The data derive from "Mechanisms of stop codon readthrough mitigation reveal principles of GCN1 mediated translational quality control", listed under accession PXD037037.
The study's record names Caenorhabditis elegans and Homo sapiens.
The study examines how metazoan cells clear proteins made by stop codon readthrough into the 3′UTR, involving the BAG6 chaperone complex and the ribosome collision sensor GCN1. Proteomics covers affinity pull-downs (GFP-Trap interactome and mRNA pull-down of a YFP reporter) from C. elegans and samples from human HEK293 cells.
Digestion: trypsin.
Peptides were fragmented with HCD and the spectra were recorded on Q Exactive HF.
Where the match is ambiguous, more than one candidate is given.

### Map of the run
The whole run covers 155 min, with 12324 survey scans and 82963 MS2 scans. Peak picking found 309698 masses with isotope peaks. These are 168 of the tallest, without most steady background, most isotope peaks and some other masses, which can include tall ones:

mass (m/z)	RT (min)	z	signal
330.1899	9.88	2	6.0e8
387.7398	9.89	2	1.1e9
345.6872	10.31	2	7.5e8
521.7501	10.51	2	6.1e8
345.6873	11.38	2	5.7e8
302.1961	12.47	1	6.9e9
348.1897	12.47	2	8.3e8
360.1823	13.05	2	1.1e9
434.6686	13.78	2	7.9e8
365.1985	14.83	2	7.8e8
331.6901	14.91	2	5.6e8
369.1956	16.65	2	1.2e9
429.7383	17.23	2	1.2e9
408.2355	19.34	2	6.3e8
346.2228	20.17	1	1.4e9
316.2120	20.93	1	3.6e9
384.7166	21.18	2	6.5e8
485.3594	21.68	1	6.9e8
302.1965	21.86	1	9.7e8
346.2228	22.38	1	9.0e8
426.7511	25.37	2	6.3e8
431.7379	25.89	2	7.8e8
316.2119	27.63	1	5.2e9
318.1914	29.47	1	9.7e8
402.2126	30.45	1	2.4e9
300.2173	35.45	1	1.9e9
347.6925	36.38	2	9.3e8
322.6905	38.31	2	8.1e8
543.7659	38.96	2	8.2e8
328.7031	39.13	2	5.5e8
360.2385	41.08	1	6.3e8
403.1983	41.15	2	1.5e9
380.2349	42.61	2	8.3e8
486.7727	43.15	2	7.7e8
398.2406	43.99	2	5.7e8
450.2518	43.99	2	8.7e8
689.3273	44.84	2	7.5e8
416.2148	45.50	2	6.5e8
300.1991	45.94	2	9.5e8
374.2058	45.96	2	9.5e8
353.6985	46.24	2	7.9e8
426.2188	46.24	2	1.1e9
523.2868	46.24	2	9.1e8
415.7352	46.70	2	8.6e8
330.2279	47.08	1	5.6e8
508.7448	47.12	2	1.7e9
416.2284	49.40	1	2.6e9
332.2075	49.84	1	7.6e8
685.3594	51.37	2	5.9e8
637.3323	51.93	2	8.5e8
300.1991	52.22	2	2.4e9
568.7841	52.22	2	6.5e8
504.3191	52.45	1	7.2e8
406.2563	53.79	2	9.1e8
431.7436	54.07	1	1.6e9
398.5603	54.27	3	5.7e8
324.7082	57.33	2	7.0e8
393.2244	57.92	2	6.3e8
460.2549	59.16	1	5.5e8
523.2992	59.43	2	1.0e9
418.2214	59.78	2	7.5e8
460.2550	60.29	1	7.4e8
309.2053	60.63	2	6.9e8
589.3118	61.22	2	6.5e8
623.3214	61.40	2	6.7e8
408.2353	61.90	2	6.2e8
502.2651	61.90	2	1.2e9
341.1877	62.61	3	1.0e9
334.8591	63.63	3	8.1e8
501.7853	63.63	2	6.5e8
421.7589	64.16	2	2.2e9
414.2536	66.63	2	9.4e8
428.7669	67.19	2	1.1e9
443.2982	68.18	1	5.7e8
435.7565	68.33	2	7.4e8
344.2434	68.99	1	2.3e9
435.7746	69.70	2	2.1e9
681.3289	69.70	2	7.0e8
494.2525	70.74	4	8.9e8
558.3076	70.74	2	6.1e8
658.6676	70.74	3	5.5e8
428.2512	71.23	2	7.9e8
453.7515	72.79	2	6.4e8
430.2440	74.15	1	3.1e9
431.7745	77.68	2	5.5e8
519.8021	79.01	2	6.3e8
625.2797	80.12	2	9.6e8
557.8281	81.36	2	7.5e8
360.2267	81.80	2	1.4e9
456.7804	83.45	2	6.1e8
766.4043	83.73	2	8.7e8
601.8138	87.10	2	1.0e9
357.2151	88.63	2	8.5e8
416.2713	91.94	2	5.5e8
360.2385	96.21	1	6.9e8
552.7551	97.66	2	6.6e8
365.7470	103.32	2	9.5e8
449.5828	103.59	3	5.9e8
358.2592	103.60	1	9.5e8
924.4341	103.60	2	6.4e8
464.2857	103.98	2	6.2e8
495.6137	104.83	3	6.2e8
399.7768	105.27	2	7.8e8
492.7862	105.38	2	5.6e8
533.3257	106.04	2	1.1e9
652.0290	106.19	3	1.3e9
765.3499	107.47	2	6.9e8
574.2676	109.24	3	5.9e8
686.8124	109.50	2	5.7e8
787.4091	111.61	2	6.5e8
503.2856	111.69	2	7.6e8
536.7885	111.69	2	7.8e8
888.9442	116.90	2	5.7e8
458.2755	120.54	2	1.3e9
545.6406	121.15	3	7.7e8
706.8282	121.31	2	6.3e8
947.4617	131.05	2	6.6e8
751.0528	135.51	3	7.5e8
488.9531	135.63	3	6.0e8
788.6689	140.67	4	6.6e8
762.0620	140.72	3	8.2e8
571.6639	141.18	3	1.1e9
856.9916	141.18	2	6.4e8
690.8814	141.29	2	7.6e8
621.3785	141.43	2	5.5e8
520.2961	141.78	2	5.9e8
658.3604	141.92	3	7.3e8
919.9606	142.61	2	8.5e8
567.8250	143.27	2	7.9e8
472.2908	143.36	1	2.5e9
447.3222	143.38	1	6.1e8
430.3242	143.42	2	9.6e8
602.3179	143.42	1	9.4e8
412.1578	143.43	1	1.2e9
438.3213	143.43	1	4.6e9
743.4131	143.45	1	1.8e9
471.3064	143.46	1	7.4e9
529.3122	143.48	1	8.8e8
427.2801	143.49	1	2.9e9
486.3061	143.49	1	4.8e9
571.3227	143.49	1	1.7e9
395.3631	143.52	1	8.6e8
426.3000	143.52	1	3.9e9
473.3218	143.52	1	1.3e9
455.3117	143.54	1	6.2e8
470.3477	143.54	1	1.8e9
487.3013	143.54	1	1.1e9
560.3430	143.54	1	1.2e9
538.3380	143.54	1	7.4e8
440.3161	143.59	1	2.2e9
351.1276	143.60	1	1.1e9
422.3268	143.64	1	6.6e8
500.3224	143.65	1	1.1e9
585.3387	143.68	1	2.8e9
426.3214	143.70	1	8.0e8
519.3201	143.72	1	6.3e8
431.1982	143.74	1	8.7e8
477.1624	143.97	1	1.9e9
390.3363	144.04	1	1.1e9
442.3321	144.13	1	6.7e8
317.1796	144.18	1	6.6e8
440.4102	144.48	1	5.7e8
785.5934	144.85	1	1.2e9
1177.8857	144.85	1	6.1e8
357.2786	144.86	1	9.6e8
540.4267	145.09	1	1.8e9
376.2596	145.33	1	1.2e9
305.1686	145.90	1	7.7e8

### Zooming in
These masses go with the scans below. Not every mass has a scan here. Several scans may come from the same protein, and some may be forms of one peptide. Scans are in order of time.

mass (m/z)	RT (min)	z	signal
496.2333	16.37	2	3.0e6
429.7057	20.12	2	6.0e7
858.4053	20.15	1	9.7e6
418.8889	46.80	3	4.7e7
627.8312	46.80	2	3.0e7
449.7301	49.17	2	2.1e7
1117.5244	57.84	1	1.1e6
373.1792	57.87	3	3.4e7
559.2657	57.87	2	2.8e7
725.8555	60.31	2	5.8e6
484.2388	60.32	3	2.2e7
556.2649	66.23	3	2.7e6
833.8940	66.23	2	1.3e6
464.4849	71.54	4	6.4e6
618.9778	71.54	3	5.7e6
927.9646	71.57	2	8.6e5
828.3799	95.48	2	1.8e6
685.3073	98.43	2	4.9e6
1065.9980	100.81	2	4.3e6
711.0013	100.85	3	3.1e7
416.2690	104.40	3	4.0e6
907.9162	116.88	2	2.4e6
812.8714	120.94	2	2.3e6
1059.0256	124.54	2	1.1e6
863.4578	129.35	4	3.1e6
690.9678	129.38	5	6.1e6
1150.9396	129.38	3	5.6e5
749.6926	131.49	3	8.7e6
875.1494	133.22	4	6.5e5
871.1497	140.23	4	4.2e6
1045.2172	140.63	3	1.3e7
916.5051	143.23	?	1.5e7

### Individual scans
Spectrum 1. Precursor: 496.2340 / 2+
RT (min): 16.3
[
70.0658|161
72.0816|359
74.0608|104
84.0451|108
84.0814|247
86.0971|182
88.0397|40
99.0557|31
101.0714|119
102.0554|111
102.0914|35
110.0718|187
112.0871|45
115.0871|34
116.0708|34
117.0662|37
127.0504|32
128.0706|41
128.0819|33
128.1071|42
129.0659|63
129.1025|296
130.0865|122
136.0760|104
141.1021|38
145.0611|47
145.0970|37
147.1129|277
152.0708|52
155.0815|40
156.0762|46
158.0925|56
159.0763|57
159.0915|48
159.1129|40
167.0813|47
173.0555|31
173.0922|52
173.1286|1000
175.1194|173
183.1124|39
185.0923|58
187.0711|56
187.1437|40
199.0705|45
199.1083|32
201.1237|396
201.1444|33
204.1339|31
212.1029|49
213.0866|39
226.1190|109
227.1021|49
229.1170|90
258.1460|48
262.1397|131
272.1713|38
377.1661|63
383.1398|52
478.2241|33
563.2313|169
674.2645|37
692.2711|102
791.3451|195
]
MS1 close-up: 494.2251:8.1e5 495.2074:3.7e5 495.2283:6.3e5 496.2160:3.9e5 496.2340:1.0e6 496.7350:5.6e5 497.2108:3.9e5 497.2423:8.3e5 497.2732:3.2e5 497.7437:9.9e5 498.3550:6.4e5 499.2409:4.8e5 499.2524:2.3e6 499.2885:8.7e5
Fragment annotation:
- y1, 147.1129
- y2, 262.1397
- y3, 377.1661
- y5, 563.2313
- y6, 692.2711
- y7, 791.3451
- b2, 201.1237
- y1-18, 129.1025
- y1-17, 130.0865
- y6-18, 674.2645
- b2-18, 183.1124
- a1, 74.0608
- a2, 173.1286
- int(EG-28), 159.0763
- int(EG), 187.0711
- int(VE), 229.1170
- imm V, 72.0816
- imm E-18, 84.0451
- imm K-17, 84.0814
- imm D, 88.0397
- imm E, 102.0554
ID: TVVEGEDDK [99%]
Source protein: J domain-containing protein (dnj-29, Q9U1V9)

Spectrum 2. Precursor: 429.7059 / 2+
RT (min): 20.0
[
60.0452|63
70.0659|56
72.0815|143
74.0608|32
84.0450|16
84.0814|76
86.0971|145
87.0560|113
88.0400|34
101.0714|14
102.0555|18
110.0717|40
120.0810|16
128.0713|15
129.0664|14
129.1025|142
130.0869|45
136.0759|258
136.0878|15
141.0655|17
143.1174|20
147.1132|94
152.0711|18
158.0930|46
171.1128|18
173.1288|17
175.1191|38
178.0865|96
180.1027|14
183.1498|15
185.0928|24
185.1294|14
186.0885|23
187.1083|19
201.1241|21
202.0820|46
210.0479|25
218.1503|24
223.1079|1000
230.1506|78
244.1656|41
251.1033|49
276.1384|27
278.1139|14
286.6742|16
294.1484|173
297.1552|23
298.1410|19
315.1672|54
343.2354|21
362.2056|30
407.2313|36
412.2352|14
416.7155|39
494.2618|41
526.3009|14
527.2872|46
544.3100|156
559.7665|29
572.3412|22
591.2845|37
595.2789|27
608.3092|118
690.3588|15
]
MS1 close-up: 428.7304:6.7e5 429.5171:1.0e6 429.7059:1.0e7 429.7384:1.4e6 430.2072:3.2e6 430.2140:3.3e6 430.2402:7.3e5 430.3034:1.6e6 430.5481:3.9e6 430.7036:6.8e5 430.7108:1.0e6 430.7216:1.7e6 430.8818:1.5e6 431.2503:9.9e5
Fragment annotation:
- y1, 147.1132
- y2, 294.1484
- y3, 407.2313
- y4, 494.2618
- y5, 608.3092
- b2, 251.1033
- y1-18, 129.1025
- y1-17, 130.0869
- y2-64, 230.1506
- y2-18, 276.1384
- y3-64, 343.2354
- y5-64, 544.3100
- y5-17, 591.2845
- a1, 60.0452
- a2, 223.1079
- int(SI-28), 173.1288
- int(SI), 201.1241
- int(NS), 202.0820
- int(YN), 278.1139
- int(NSI-18), 297.1552
- int(NSI), 315.1672
- imm K-17, 84.0814
- imm L/I, 86.0971
- imm N, 87.0560
- imm Y, 136.0759
ID: SYNSIM[Oxidation]K [99%]
Source protein: Actin-1 (act-1, P0DM41) (or a close relative)

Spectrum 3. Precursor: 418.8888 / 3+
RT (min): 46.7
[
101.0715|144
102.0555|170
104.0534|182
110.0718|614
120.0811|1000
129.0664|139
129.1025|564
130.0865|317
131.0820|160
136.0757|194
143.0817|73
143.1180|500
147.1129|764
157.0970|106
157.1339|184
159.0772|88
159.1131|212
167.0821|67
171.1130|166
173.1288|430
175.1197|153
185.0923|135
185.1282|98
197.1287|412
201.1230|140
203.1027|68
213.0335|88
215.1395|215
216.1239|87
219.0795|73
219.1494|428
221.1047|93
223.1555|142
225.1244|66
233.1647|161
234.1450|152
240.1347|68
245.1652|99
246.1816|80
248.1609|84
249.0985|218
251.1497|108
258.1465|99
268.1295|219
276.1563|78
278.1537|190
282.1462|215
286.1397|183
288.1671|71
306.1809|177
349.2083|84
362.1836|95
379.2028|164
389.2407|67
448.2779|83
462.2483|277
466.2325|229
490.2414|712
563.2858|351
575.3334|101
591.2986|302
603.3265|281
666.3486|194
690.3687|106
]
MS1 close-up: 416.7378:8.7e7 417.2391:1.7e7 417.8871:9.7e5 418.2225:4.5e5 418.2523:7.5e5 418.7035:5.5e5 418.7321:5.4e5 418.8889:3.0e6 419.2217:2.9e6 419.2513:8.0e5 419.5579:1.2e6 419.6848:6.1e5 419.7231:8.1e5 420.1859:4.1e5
Fragment annotation:
- y1, 147.1129
- y2, 278.1537
- y3, 379.2028
- y4, 466.2325
- y5, 563.2858
- y5^2, 282.1462
- y1-18, 129.1025
- y1-17, 130.0865
- b2-18, 225.1244
- b4-18, 490.2414
- b5-18, 603.3265
- a1, 102.0555
- a2, 215.1395
- int(PST-18), 268.1295
- int(PST), 286.1397
- imm Q, 101.0715
- imm M, 104.0534
- imm H, 110.0718
ID: EIQHLAPSTMK [99%]
Source protein: a variant or close relative of Actin-1 (act-1, P0DM41)

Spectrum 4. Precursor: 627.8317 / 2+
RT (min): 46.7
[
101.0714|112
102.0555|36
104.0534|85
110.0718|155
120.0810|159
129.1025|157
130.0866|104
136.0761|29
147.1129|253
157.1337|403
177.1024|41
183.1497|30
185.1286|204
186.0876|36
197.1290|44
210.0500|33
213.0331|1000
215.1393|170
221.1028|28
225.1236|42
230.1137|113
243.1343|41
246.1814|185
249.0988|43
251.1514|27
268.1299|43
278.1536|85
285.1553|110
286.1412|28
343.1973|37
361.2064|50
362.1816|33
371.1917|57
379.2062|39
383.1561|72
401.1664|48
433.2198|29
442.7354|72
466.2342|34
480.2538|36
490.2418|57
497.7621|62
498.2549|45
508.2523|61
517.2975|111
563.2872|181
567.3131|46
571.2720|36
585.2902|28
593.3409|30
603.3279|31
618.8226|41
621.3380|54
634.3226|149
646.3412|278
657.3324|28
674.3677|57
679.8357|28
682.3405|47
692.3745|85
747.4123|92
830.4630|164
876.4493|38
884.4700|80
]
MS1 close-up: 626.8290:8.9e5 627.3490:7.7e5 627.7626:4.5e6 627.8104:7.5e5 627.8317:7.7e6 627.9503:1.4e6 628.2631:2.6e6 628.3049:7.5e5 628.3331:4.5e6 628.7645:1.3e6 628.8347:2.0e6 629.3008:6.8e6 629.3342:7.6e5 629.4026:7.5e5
The same neutral mass as scan 3, in a different charge state and at about the same time. Shared peaks include scan 3's y1, y2, y3, y4 and y5.
Fragment annotation:
- y1, 147.1129
- y2, 278.1536
- y3, 379.2062
- y4, 466.2342
- y5, 563.2872
- y6, 634.3226
- y7, 747.4123
- y8, 884.4700
- y8^2, 442.7354
- b2, 243.1343
- b3, 371.1917
- b4, 508.2523
- b5, 621.3380
- b6, 692.3745
- b8, 876.4493
- y1-18, 129.1025
- y1-17, 130.0866
- y9-18^2, 497.7621
- y9-17^2, 498.2549
- b2-18, 225.1236
- b4-18, 490.2418
- b5-18, 603.3279
- b6-18, 674.3677
- b9-18^2, 480.2538
- a1, 102.0555
- a2, 215.1393
- a3, 343.1973
- a5, 593.3409
- p-18^2, 618.8226
- int(PST-18), 268.1299
- int(PST), 286.1412
- imm Q, 101.0714
- imm M, 104.0534
- imm H, 110.0718
ID: EIQHLAPSTMK [99%]
Source protein: a variant or close relative of Actin-1 (act-1, P0DM41)

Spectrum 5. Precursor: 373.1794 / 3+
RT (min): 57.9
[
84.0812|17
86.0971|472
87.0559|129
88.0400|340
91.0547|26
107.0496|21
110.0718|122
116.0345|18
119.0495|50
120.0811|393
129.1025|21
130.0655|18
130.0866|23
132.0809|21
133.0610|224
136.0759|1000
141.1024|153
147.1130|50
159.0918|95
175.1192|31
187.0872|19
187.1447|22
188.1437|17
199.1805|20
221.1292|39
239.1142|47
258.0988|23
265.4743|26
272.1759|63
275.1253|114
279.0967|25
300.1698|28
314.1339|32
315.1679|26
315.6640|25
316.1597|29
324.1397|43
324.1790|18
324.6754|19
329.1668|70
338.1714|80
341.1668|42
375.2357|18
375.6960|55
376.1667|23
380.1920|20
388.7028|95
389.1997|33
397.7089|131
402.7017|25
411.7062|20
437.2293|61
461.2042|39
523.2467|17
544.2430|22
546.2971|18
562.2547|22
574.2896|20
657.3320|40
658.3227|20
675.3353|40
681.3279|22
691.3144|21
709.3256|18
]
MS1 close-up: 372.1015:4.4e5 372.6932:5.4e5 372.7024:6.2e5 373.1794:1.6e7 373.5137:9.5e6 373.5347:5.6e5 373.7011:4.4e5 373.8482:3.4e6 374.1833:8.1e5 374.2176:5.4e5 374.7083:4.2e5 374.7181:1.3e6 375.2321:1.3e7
Fragment annotation:
- y1, 133.0610
- y4, 544.2430
- b2, 300.1698
- b3, 437.2293
- b4, 574.2896
- b5, 675.3353
- b5^2, 338.1714
- b6^2, 411.7062
- y1-17, 116.0345
- y2-17, 279.0967
- b5-18, 657.3320
- b5-18^2, 329.1668
- b6-18^2, 402.7017
- a2, 272.1759
- a4, 546.2971
- int(HT), 239.1142
- int(HH), 275.1253
- int(WHH), 461.2042
- int(WHHT), 562.2547
- imm L/I, 86.0971
- imm N, 87.0559
- imm H, 110.0718
- imm F, 120.0811
- imm Y, 136.0759
- imm W, 159.0918
ID: IWHHTFYN [98%]
Source protein: Actin-1 (act-1, P0DM41) (or a close relative)

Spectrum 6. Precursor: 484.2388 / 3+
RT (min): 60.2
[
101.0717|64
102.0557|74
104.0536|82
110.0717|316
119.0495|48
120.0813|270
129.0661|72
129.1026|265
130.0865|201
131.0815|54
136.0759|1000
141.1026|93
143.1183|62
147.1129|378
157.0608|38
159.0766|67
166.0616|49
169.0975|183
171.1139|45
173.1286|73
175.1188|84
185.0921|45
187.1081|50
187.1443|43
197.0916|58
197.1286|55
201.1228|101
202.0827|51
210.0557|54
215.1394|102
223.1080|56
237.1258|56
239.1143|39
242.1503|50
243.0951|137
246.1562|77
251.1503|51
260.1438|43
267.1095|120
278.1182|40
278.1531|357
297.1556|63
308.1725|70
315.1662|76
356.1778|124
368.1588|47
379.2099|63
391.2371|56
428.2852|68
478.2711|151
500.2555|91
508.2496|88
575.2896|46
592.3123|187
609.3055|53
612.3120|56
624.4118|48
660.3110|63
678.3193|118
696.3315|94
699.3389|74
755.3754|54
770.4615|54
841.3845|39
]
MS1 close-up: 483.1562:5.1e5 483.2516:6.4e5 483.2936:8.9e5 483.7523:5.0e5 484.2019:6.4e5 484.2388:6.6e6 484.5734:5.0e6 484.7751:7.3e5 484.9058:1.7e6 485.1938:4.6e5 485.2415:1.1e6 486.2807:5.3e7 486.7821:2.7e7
Fragment annotation:
- y1, 147.1129
- y2, 278.1531
- y3, 391.2371
- y4, 478.2711
- y5, 592.3123
- y6, 755.3754
- b2, 129.0661
- b3, 242.1503
- b4, 379.2099
- b5, 508.2496
- b6, 609.3055
- b7, 696.3315
- y1-18, 129.1026
- y1-17, 130.0865
- y2-18, 260.1438
- y5-17, 575.2896
- b7-18, 678.3193
- b8-18, 841.3845
- a2, 101.0717
- int(GI-28), 143.1183
- int(GI), 171.1139
- int(SI-28), 173.1286
- int(SI), 201.1228
- int(NS), 202.0827
- int(HE-28), 239.1143
- int(IH), 251.1503
- int(HE), 267.1095
- int(NSI-18), 297.1556
- int(GIH), 308.1725
- int(NSI), 315.1662
- int(HET), 368.1588
- imm E, 102.0557
- imm M, 104.0536
- imm H, 110.0717
- imm Y, 136.0759
ID: AGIHETSYNSIMK [99%]
Source protein: Actin-1 (act-1, P0DM41) (or a close relative)

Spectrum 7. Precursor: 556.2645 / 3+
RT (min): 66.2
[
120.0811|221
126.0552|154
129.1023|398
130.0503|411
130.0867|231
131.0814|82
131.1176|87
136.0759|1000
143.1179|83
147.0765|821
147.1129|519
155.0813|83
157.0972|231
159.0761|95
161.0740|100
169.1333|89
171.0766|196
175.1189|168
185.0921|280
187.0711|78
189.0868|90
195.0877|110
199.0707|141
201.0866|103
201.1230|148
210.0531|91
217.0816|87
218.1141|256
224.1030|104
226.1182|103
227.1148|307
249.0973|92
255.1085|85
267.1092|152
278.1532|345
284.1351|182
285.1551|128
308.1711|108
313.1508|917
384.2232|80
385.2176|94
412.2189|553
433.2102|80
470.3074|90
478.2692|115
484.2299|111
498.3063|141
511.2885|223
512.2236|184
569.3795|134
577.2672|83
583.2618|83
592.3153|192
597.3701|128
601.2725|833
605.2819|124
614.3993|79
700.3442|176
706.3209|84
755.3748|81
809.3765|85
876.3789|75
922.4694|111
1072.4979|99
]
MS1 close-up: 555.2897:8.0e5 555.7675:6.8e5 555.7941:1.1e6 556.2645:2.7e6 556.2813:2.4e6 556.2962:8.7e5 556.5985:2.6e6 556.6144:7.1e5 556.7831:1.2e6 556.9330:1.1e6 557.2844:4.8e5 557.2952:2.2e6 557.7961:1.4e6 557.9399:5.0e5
Compared with scan 6, this peptide measures about 216.08 Da heavier. Shared peaks include scan 6's y1, y2, y4, y5 and y6.
Fragment annotation:
- y1, 147.1129
- y2, 278.1532
- y4, 478.2692
- y5, 592.3153
- y6, 755.3748
- y9, 1072.4979
- y10^2, 605.2819
- b2, 217.0816
- y1-18, 129.1023
- y1-17, 130.0867
- b2-18, 199.0707
- b6-18, 577.2672
- b7-18, 706.3209
- a2, 189.0868
- int(GIH), 308.1711
- imm Y, 136.0759
ID: ESAGIHETSYNSIMK [99%]
Source protein: Actin-1 (act-1, P0DM41) (or a close relative)

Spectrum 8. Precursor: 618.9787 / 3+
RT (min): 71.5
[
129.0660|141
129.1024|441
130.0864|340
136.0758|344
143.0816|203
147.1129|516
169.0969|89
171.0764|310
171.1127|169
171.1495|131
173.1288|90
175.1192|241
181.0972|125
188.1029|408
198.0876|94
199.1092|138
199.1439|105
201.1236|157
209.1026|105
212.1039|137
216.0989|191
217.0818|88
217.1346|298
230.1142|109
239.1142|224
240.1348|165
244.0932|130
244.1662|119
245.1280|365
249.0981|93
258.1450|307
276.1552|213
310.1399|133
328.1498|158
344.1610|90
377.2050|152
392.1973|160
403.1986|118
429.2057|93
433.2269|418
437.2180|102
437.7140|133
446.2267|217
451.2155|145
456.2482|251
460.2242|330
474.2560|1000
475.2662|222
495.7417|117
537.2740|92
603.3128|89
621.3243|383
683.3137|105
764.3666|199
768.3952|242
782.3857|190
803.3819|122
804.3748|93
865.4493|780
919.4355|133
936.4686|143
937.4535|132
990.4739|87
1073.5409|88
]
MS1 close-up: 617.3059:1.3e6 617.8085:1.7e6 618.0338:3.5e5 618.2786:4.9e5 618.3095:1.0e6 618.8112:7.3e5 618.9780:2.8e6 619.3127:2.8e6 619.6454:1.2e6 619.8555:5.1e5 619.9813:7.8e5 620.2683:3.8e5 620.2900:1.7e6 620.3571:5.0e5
Fragment annotation:
- y1, 147.1129
- y2, 276.1552
- y3, 377.2050
- y4, 474.2560
- y5, 621.3243
- y6, 768.3952
- y7, 865.4493
- y7^2, 433.2269
- y8, 936.4686
- y9, 1073.5409
- y9^2, 537.2740
- b2, 216.0989
- b3, 344.1610
- b6, 683.3137
- b7, 782.3857
- b8, 919.4355
- b8^2, 460.2242
- b9, 990.4739
- b9^2, 495.7417
- y1-18, 129.1024
- y1-17, 130.0864
- y2-18, 258.1450
- y4-18, 456.2482
- y5-18, 603.3128
- b2-18, 198.0876
- b7-18, 764.3666
- b8-18^2, 451.2155
- a2, 188.1029
- int(AP), 169.0969
- int(PT-28), 171.1127
- int(TV-28), 173.1288
- int(PT-18), 181.0972
- int(PT), 199.1092
- int(TV), 201.1236
- int(HA), 209.1026
- int(TQ-18), 212.1039
- int(PF-28), 217.1346
- int(TQ), 230.1142
- int(TH), 239.1142
- int(PF), 245.1280
- int(PTE-18), 310.1399
- int(PTE), 328.1498
- int(PFF), 392.1973
ID: NTQTHTVHAPFFPTEK [99%]
Source protein: J domain-containing protein (dnj-29, Q9U1V9)

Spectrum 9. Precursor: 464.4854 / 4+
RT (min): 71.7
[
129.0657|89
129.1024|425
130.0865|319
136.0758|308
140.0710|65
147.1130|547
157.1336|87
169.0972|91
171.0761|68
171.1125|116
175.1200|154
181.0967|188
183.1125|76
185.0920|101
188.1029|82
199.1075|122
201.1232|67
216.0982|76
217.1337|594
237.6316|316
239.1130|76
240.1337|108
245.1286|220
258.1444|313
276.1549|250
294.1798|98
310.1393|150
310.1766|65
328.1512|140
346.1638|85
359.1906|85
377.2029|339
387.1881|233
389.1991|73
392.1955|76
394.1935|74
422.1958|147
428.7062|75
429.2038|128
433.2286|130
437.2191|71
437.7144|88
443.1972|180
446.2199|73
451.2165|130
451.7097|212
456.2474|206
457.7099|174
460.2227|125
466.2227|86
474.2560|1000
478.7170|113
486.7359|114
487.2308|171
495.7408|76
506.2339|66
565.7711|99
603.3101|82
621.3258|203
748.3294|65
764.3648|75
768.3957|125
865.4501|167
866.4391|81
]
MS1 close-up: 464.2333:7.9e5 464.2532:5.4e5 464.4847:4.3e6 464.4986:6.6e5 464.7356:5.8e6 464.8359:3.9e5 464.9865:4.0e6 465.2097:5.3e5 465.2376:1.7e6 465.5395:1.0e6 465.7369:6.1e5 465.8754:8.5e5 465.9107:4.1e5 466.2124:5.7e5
Same neutral mass as scan 8, at another charge and at about the same time. Recurring here: that scan's y1, y2, y3, y4, y5, y6, y7 and y7^2.
Fragment annotation:
- y1, 147.1130
- y2, 276.1549
- y3, 377.2029
- y4, 474.2560
- y4^2, 237.6316
- y5, 621.3258
- y6, 768.3957
- y7, 865.4501
- y7^2, 433.2286
- b2, 216.0982
- b8^2, 460.2227
- b9^2, 495.7408
- y1-18, 129.1024
- y1-17, 130.0865
- y2-18, 258.1444
- y3-18, 359.1906
- y4-18, 456.2474
- y5-18, 603.3101
- b7-18, 764.3648
- b8-18^2, 451.2165
- b8-17^2, 451.7097
- b9-18^2, 486.7359
- b9-17^2, 487.2308
- a2, 188.1029
- int(AP), 169.0972
- int(PT-28), 171.1125
- int(PT-18), 181.0967
- int(TV-18), 183.1125
- int(PT), 199.1075
- int(TV), 201.1232
- int(PF-28), 217.1337
- int(TH), 239.1130
- int(PF), 245.1286
- int(PTE-18), 310.1393
- int(PTE), 328.1512
- int(PFF), 392.1955
ID: NTQTHTVHAPFFPTEK [99%]
Source protein: J domain-containing protein (dnj-29, Q9U1V9)

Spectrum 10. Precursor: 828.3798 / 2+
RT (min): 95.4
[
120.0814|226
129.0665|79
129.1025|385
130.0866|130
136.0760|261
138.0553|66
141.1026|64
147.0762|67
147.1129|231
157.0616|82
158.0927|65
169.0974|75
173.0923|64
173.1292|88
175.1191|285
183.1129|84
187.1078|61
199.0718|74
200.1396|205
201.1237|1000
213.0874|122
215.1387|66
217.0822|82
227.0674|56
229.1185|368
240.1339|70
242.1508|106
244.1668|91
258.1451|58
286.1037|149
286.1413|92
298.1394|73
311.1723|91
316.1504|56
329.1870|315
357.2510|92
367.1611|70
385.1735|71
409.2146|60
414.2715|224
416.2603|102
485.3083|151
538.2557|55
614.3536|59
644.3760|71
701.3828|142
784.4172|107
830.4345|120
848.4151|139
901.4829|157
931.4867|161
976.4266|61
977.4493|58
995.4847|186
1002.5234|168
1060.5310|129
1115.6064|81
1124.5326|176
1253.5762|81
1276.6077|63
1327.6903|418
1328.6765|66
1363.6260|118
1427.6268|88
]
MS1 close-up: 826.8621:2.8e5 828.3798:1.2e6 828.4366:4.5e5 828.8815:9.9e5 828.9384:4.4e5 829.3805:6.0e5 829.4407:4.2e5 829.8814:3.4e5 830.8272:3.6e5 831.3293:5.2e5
Fragment annotation:
- y1, 147.1129
- y3, 357.2510
- y4, 414.2715
- y5, 485.3083
- y6, 614.3536
- y7, 701.3828
- y8, 848.4151
- y9, 995.4847
- y10, 1124.5326
- y11, 1253.5762
- y13, 1427.6268
- b2, 229.1185
- b3, 316.1504
- y1-18, 129.1025
- y1-17, 130.0866
- y8-64, 784.4172
- y9-64, 931.4867
- y10-64, 1060.5310
- y12-64, 1276.6077
- b3-18, 298.1394
- b4-18, 385.1735
- a2, 201.1237
- imm F, 120.0814
ID: DISSEEFM[Oxidation]SEAGPIK [99%]
Source protein: ATP-dependent RNA helicase A (rha-1, Q22307)

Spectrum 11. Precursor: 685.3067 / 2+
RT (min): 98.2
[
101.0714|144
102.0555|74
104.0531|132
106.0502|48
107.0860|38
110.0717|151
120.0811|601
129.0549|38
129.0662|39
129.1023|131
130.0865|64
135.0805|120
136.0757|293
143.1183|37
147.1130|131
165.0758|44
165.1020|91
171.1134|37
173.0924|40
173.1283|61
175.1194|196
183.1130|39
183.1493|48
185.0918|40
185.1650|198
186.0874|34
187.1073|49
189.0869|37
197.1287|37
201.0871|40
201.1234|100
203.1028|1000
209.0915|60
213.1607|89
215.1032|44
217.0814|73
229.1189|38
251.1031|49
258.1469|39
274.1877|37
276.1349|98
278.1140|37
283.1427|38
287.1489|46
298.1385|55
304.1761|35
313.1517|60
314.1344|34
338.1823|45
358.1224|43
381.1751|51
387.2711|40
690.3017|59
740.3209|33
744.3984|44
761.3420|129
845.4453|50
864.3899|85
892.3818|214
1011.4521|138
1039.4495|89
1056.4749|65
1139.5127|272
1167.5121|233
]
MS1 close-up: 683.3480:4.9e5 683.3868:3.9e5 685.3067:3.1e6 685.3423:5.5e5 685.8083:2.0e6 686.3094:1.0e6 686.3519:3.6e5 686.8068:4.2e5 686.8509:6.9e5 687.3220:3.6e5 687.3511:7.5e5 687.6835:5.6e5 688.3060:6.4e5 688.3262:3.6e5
Fragment annotation:
- y1, 106.0502
- y2, 203.1028
- b2, 304.1761
- b5, 690.3017
- b6, 761.3420
- b6^2, 381.1751
- b7, 892.3818
- b8, 1039.4495
- b9, 1167.5121
- y2-18, 185.0918
- y3-18, 313.1517
- y3-17, 314.1344
- b2-17, 287.1489
- a7, 864.3899
- a8, 1011.4521
- a9, 1139.5127
- int(EA-28), 173.0924
- int(EA), 201.0871
- int(FQ), 276.1349
- int(PEA), 298.1385
- imm Q, 101.0714
- imm E, 102.0555
- imm M, 104.0531
- imm F, 120.0811
ID: FRC[Carbamidomethyl]PEAMFQPS [99%]
Source protein: Actin-1 (act-1, P0DM41)

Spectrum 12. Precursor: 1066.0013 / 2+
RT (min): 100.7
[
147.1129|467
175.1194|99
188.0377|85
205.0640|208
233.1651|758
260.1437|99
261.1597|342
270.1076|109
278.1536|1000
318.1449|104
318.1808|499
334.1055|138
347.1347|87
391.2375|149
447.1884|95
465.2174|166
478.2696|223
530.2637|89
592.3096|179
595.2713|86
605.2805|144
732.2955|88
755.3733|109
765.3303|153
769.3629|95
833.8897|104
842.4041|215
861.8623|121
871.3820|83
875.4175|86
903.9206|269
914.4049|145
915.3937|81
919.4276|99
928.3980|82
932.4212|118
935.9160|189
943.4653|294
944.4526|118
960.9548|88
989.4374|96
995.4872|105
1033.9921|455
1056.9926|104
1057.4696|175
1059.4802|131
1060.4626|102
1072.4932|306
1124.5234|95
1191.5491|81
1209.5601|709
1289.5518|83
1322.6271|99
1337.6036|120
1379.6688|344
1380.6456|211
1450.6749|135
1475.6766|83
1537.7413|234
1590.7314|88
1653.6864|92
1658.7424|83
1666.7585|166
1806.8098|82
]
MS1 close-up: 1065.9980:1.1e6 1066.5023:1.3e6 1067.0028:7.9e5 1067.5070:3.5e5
Compared with scan 7, the neutral mass is about 464.22 Da heavier. Shared peaks include that scan's y1, y2, y4, y5, y6, y9 and y10^2.
Fragment annotation:
- y1, 147.1129
- y2, 278.1536
- y3, 391.2375
- y4, 478.2696
- y5, 592.3096
- y6, 755.3733
- y7, 842.4041
- y8, 943.4653
- y9, 1072.4932
- y10, 1209.5601
- y10^2, 605.2805
- y11, 1322.6271
- y12, 1379.6688
- y13, 1450.6749
- y14, 1537.7413
- y14^2, 769.3629
- y15, 1666.7585
- y15^2, 833.8897
- y17^2, 935.9160
- b2, 261.1597
- b3, 318.1808
- b4, 465.2174
- b10, 1059.4802
- y2-18, 260.1437
- y10-18, 1191.5491
- y17-64^2, 903.9206
- b5-64, 530.2637
- b10-64, 995.4872
- b14-64, 1475.6766
- b16-18^2, 861.8623
- a2, 233.1651
- p-64^2, 1033.9921
- p-18^2, 1056.9926
- p-17^2, 1057.4696
- int(GM[Oxidation]), 205.0640
- int(LGM[Oxidation]), 318.1449
- int(GM[Oxidation]E), 334.1055
- int(LGM[Oxidation]E), 447.1884
ID: FLGM[Oxidation]ESAGIHETSYNSIMK [99%]
Source protein: Actin-1 (act-1, P0DM41) (or a close relative)

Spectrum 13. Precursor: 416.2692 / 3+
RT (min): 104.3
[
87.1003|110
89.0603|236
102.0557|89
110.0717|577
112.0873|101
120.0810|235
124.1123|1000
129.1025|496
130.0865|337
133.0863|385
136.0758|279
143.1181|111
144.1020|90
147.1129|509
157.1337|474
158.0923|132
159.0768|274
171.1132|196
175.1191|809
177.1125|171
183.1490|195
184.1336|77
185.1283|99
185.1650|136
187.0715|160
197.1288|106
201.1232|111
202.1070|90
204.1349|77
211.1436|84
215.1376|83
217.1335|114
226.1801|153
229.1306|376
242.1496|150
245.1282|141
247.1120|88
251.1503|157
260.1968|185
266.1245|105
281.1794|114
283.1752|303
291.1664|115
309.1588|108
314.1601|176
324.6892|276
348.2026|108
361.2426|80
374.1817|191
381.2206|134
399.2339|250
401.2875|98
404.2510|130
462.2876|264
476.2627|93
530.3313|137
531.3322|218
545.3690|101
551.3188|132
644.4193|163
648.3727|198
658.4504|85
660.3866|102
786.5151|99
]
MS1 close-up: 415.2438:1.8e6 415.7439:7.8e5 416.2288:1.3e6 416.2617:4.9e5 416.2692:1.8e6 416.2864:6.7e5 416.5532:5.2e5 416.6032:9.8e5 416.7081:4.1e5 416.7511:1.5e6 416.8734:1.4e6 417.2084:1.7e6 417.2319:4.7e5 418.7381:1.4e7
Fragment annotation:
- y1, 147.1129
- y2, 260.1968
- y3, 361.2426
- y5, 545.3690
- y6, 658.4504
- y7, 786.5151
- y8^2, 462.2876
- b2, 211.1436
- y1-18, 129.1025
- y1-17, 130.0865
- a2, 183.1490
- imm H, 110.0717
ID: IPLHQIALTIK [99%]
Source protein: ATP-dependent RNA helicase A (rha-1, Q22307)

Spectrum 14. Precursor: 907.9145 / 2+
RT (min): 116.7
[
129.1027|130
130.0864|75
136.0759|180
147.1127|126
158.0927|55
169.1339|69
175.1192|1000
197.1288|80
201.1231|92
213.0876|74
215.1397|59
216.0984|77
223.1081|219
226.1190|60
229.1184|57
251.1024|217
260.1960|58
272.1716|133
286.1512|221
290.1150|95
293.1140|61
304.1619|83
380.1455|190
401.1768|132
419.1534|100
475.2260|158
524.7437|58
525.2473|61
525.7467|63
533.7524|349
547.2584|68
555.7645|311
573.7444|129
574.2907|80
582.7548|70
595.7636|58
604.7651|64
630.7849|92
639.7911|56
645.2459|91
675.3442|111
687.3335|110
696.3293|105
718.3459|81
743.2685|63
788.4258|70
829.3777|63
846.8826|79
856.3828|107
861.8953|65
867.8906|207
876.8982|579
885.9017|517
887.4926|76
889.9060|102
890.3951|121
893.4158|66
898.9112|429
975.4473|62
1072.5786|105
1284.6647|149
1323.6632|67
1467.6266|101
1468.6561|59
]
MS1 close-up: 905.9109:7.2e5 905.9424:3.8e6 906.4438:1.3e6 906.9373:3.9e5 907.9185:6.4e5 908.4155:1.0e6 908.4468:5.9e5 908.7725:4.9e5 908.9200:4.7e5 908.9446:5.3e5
Fragment annotation: no assignments
ID: no confident match

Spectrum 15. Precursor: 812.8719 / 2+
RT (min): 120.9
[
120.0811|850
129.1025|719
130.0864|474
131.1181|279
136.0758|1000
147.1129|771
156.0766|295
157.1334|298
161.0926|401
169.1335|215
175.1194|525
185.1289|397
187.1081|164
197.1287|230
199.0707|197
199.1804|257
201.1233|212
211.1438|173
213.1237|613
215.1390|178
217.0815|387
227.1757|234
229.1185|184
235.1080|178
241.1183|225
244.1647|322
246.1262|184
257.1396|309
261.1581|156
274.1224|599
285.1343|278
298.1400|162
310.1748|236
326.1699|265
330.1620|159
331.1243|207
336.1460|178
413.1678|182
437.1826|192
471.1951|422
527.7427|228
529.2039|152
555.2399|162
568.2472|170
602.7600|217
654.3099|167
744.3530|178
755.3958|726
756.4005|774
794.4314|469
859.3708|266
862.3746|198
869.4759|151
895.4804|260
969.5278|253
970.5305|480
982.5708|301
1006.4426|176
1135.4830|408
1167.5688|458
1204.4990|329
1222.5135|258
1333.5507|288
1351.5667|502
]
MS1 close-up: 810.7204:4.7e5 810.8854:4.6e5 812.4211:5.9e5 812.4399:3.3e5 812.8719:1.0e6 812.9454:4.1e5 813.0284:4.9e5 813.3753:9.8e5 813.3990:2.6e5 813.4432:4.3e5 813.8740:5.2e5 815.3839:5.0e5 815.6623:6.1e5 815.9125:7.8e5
Fragment annotation:
- y2, 161.0926
- b2, 274.1224
- b3, 437.1826
- b6, 744.3530
- b7, 859.3708
- b8, 1006.4426
- b9, 1135.4830
- b9^2, 568.2472
- b10, 1222.5135
- b11, 1351.5667
- b10-18, 1204.4990
- b10-18^2, 602.7600
- b11-18, 1333.5507
- a2, 246.1262
- int(AHDF), 471.1951
- int(HDFE), 529.2039
- imm F, 120.0811
- imm Y, 136.0758
ID: LC[Carbamidomethyl]YVAHDFESELAA [99%]
Source protein: a variant or close relative of Actin-1 (act-1, P0DM41)

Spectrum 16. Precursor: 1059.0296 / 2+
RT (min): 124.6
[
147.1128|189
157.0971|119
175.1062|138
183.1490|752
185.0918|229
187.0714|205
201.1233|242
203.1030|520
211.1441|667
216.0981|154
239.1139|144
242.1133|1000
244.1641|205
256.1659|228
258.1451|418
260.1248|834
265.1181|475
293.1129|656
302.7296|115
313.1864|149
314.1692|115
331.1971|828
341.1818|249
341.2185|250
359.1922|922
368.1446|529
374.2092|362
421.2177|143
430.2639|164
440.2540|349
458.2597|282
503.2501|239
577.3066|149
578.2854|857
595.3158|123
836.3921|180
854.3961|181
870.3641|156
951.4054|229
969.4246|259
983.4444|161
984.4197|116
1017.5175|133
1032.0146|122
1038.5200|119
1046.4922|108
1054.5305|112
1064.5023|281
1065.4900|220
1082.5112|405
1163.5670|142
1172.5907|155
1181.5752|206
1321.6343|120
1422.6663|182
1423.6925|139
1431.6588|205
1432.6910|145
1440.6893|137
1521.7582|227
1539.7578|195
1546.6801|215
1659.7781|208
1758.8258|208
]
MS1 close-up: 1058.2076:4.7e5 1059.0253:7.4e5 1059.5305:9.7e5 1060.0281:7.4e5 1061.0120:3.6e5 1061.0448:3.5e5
Fragment annotation:
- y3, 368.1446
- y5, 578.2854
- y11, 1172.5907
- y14, 1431.6588
- y15, 1546.6801
- y16, 1659.7781
- y17, 1758.8258
- b2, 203.1030
- b3, 260.1248
- b4, 359.1922
- b5, 458.2597
- b15, 1440.6893
- b16, 1539.7578
- y2-18, 187.0714
- b2-18, 185.0918
- b3-18, 242.1133
- b4-18, 341.1818
- b5-18, 440.2540
- b14-18, 1321.6343
- b15-18, 1422.6663
- b16-18, 1521.7582
- a2, 175.1062
- a4, 331.1971
- a5, 430.2639
- int(GV), 157.0971
- int(PI-28), 183.1490
- int(VT), 201.1233
- int(PI), 211.1441
- int(TH), 239.1139
- int(GVV), 256.1659
- int(TGV), 258.1451
- int(YE-28), 265.1181
- int(YE), 293.1129
- int(PIY), 374.2092
- int(PIYE), 503.2501
ID: TTGVVLDSGDGVTHTVPIYEG [99%]
Source protein: Actin-1 (act-1, P0DM41) (or a close relative)

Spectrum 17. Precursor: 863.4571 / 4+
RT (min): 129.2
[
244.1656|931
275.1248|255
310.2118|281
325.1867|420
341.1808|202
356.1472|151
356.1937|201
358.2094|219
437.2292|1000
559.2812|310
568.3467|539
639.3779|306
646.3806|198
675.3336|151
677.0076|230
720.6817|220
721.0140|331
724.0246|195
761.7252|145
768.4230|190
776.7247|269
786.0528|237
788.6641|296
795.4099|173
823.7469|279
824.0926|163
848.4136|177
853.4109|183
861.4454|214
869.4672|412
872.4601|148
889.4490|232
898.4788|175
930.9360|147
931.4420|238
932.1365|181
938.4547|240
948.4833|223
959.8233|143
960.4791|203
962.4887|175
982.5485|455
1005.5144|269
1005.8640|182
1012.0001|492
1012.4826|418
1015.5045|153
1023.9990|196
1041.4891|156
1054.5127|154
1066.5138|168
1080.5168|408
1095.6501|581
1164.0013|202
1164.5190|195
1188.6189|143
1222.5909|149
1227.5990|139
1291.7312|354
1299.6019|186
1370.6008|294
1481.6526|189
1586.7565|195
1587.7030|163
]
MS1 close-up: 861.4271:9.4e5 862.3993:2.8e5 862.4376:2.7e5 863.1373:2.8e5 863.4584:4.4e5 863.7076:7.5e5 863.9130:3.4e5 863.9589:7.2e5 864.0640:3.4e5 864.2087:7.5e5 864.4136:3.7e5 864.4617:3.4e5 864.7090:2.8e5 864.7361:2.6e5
Fragment annotation:
- y2, 244.1656
- y3, 358.2094
- y5, 568.3467
- y6, 639.3779
- y7, 768.4230
- y8, 869.4672
- y9, 982.5485
- y10, 1095.6501
- y12^2, 646.3806
- y26^3, 1005.5144
- y27^4, 788.6641
- b3, 437.2292
- b5, 675.3336
- b16^2, 1012.0001
- b17^2, 1080.5168
- b17^3, 720.6817
- b19^3, 786.0528
- b20^3, 823.7469
- b21^3, 861.4454
- y3-17, 341.1808
- b15-18^2, 938.4547
- int(HH), 275.1248
- int(PVL), 310.2118
- int(PLN), 325.1867
- b17^3 isotope, 721.0140
ID: IWHHTFYNELRVAPEEHPVLLTEAPLNPK [90%]
Source protein: Actin-1 (act-1, P0DM41) (or a close relative)

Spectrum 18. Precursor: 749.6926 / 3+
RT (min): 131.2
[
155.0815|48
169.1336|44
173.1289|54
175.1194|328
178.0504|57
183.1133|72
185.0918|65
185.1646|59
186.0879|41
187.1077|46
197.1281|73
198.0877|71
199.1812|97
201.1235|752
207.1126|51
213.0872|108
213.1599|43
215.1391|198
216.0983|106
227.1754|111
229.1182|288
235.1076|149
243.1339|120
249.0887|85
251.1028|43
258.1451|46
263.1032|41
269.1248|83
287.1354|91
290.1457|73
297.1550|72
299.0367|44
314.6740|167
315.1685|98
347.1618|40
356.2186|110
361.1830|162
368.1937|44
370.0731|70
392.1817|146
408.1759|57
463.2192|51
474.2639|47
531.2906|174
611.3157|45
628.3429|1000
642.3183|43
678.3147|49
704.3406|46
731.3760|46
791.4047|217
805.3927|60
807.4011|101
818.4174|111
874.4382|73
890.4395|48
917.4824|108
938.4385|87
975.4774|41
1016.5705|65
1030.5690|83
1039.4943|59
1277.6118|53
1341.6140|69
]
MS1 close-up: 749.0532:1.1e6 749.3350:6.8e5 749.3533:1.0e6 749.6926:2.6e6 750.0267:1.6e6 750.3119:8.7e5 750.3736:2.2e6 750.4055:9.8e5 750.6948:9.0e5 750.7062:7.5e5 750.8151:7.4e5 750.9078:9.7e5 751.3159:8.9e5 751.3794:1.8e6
Fragment annotation: no assignments
ID: none found

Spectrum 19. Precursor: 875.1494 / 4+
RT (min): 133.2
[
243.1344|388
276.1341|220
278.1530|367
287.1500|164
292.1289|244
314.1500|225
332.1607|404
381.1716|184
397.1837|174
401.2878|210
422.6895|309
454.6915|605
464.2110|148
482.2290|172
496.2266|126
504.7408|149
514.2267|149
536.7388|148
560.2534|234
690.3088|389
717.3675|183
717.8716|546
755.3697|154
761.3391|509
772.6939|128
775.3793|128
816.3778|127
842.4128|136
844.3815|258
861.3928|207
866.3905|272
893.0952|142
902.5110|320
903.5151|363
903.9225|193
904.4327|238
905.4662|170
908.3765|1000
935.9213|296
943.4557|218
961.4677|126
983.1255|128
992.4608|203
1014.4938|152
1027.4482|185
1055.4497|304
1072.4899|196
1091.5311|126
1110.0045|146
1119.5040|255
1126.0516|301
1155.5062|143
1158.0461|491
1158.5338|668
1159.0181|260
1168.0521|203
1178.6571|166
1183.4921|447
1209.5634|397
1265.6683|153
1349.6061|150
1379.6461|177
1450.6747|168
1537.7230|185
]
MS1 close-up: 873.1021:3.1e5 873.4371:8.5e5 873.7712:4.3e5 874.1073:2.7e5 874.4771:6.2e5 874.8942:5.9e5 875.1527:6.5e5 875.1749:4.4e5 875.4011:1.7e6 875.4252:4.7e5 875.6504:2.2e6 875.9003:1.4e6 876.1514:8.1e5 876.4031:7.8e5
Relative to scan 12, the neutral mass is about 1366.58 Da heavier. The peaks in common include scan 12's y7, y8, y9, y10, y12, y13, y14 and y17^2.
Fragment annotation:
- y2, 278.1530
- y6, 755.3697
- y7, 842.4128
- y8, 943.4557
- y9, 1072.4899
- y10, 1209.5634
- y12, 1379.6461
- y13, 1450.6747
- y14, 1537.7230
- y17^2, 935.9213
- y18^2, 992.4608
- y21^2, 1158.0461
- b3, 464.2110
- b5, 690.3088
- b6, 761.3391
- b6^2, 381.1716
- b7, 908.3765
- b7^2, 454.6915
- b8, 1055.4497
- b9, 1183.4921
- y17-64^2, 903.9225
- b2-17, 287.1500
- b7-64, 844.3815
- b9-64, 1119.5040
- a8, 1027.4482
- a9, 1155.5062
- int(FQ), 276.1341
- int(PSF-18), 314.1500
- int(PSF), 332.1607
ID: FRC[Carbamidomethyl]PEAM[Oxidation]FQPSFLGM[Oxidation]ESAGIHETSYNSIMK [99%]
Source protein: Actin-1 (act-1, P0DM41)

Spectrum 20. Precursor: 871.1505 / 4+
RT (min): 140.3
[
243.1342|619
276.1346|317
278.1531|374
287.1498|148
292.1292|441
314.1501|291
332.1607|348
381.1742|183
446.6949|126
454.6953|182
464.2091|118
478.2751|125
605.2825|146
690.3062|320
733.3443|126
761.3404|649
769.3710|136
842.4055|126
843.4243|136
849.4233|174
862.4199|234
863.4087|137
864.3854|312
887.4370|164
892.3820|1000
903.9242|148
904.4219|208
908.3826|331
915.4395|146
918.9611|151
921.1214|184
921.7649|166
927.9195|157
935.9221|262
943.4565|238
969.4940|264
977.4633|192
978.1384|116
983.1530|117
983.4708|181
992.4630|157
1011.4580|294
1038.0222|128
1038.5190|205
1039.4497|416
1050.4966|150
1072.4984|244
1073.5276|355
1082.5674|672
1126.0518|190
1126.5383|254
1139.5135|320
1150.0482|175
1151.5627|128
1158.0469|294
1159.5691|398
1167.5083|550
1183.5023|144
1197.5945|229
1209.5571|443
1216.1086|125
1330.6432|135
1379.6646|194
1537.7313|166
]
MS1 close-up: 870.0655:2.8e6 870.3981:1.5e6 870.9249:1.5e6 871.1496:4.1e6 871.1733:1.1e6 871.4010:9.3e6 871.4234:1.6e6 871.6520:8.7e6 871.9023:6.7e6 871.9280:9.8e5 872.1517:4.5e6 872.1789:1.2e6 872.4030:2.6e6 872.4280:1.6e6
Compared with scan 19, this peptide measures about 16.00 Da lighter. Shared peaks include scan 19's y8, y9, y10, y12, y14, y17^2, y18^2 and y21^2. Moved by the same mass, divided by the ion's charge: that scan's b7 to 892.3820, b7^2 to 446.6949, b8 to 1039.4497, b9 to 1167.5083.
Fragment annotation:
- y2, 278.1531
- y4, 478.2751
- y7, 842.4055
- y8, 943.4565
- y9, 1072.4984
- y10, 1209.5571
- y10^2, 605.2825
- y12, 1379.6646
- y14, 1537.7313
- y14^2, 769.3710
- y17^2, 935.9221
- y18^2, 992.4630
- y21^2, 1158.0469
- b3, 464.2091
- b5, 690.3062
- b6, 761.3404
- b6^2, 381.1742
- b7, 892.3820
- b7^2, 446.6949
- b8, 1039.4497
- b9, 1167.5083
- y17-64^2, 903.9242
- b2-17, 287.1498
- a6, 733.3443
- a7, 864.3854
- a8, 1011.4580
- a9, 1139.5135
- int(FQ), 276.1346
- int(PSF-18), 314.1501
- int(PSF), 332.1607
- y17-64^2 isotope, 904.4219
ID: FRC[Carbamidomethyl]PEAMFQPSFLGM[Oxidation]ESAGIHETSYNSIMK [99%]
Source protein: Actin-1 (act-1, P0DM41)

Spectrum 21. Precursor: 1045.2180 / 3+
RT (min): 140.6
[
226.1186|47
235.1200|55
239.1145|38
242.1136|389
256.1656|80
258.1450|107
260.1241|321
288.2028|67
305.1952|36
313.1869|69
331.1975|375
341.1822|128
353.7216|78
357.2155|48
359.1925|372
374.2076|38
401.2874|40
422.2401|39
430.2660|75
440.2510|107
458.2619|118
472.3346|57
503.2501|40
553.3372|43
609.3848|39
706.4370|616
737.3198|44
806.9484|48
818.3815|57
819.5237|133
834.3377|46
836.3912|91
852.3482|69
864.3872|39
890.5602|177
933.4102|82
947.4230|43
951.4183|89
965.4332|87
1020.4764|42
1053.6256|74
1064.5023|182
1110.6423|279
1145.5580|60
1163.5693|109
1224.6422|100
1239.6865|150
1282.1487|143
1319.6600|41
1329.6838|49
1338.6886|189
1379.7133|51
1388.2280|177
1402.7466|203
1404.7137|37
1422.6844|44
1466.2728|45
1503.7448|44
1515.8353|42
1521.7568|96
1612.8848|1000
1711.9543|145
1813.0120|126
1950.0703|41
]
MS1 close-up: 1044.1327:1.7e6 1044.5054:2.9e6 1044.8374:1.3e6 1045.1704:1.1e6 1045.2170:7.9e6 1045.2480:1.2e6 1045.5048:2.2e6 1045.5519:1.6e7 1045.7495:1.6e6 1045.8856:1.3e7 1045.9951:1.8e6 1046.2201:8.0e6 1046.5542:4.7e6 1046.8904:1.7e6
Relative to scan 16, this peptide measures about 1016.59 Da heavier. Shared peaks include that scan's b3, b4 and b5.
Fragment annotation:
- y2, 288.2028
- y3, 401.2874
- y5, 609.3848
- y5^2, 305.1952
- y6, 706.4370
- y6^2, 353.7216
- y7, 819.5237
- y8, 890.5602
- y9, 1053.6256
- y10, 1110.6423
- y11, 1239.6865
- y12, 1402.7466
- y13, 1515.8353
- y14, 1612.8848
- y14^2, 806.9484
- y15, 1711.9543
- y16, 1813.0120
- y17, 1950.0703
- y23^2, 1224.6422
- y24^2, 1282.1487
- y25^2, 1338.6886
- y26^2, 1388.2280
- y28^2, 1466.2728
- b3, 260.1241
- b4, 359.1925
- b5, 458.2619
- b15, 1422.6844
- b16, 1521.7568
- y25-18^2, 1329.6838
- y26-17^2, 1379.7133
- b3-18, 242.1136
- b4-18, 341.1822
- b5-18, 440.2510
- b6-18, 553.3372
- b16-18, 1503.7448
- a4, 331.1975
- a5, 430.2660
- int(PH), 235.1200
- int(TH), 239.1145
- int(GVV), 256.1656
- int(TGV), 258.1450
- int(TGVV), 357.2155
- int(PIY), 374.2076
- int(PIYE), 503.2501
ID: TTGVVLDSGD[Dehydrated]GVTHTVPIYEGYALPHAILR [60%] / TTGVVLDSGDGVT[Dehydrated]HTVPIYEGYALPHAILR [15%] / TTGVVLDS[Dehydrated]GDGVTHTVPIYEGYALPHAILR [5%]
Positional isomers that this scan does not fully resolve.
Source protein: Actin-1 (act-1, P0DM41) (or a close relative), if the peptide is right

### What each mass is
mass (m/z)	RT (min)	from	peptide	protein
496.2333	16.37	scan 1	TVVEGEDDK	dnj-29
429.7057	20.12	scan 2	SYNSIM[Oxidation]K	act-1 (or a close relative)
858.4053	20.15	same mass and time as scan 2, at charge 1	SYNSIM[Oxidation]K	act-1 (or a close relative)
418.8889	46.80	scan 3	EIQHLAPSTMK	a variant or close relative of act-1
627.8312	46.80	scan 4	EIQHLAPSTMK	a variant or close relative of act-1
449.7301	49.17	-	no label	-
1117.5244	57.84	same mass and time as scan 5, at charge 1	IWHHTFYN	act-1 (or a close relative)
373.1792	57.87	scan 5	IWHHTFYN	act-1 (or a close relative)
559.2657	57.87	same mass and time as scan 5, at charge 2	IWHHTFYN	act-1 (or a close relative)
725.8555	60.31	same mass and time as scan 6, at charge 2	AGIHETSYNSIMK	act-1 (or a close relative)
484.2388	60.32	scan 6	AGIHETSYNSIMK	act-1 (or a close relative)
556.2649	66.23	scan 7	ESAGIHETSYNSIMK	act-1 (or a close relative)
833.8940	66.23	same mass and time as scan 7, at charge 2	ESAGIHETSYNSIMK	act-1 (or a close relative)
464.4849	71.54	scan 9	NTQTHTVHAPFFPTEK	dnj-29
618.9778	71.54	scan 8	NTQTHTVHAPFFPTEK	dnj-29
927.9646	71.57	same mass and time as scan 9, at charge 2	NTQTHTVHAPFFPTEK	dnj-29
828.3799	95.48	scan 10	DISSEEFM[Oxidation]SEAGPIK	rha-1
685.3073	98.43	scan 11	FRC[Carbamidomethyl]PEAMFQPS	act-1
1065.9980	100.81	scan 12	FLGM[Oxidation]ESAGIHETSYNSIMK	act-1 (or a close relative)
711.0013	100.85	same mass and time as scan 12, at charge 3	FLGM[Oxidation]ESAGIHETSYNSIMK	act-1 (or a close relative)
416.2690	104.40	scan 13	IPLHQIALTIK	rha-1
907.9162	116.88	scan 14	no label	-
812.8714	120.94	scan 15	LC[Carbamidomethyl]YVAHDFESELAA	a variant or close relative of act-1
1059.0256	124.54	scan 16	TTGVVLDSGDGVTHTVPIYEG	act-1 (or a close relative)
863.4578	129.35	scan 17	IWHHTFYNELRVAPEEHPVLLTEAPLNPK	act-1 (or a close relative)
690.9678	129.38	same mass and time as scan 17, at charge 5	IWHHTFYNELRVAPEEHPVLLTEAPLNPK	act-1 (or a close relative)
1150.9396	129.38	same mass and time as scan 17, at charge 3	IWHHTFYNELRVAPEEHPVLLTEAPLNPK	act-1 (or a close relative)
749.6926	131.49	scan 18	no label	-
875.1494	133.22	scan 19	FRC[Carbamidomethyl]PEAM[Oxidation]FQPSFLGM[Oxidation]ESAGIHETSYNSIMK	act-1
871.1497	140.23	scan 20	FRC[Carbamidomethyl]PEAMFQPSFLGM[Oxidation]ESAGIHETSYNSIMK	act-1
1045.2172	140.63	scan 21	TTGVVLDSGD[Dehydrated]GVTHTVPIYEGYALPHAILR (uncertain)	act-1 (or a close relative), if the peptide is right
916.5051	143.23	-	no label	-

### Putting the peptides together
- Scans 1, 8 and 9: 2 peptides of J domain-containing protein (dnj-29, Q9U1V9). These scans cover residues 448-456 and 626-641 of its 752 residues.
- Scans 2, 3, 4, 5, 6, 7, 11, 12, 15, 16, 17, 19 and 20: 11 peptides of Actin-1 (act-1, P0DM41) or of its close relatives. Scan 21 may belong here too.
- Scans 10 and 13: 2 peptides of ATP-dependent RNA helicase A (rha-1, Q22307). These scans cover residues 805-815 and 1153-1167 of its 1301 residues.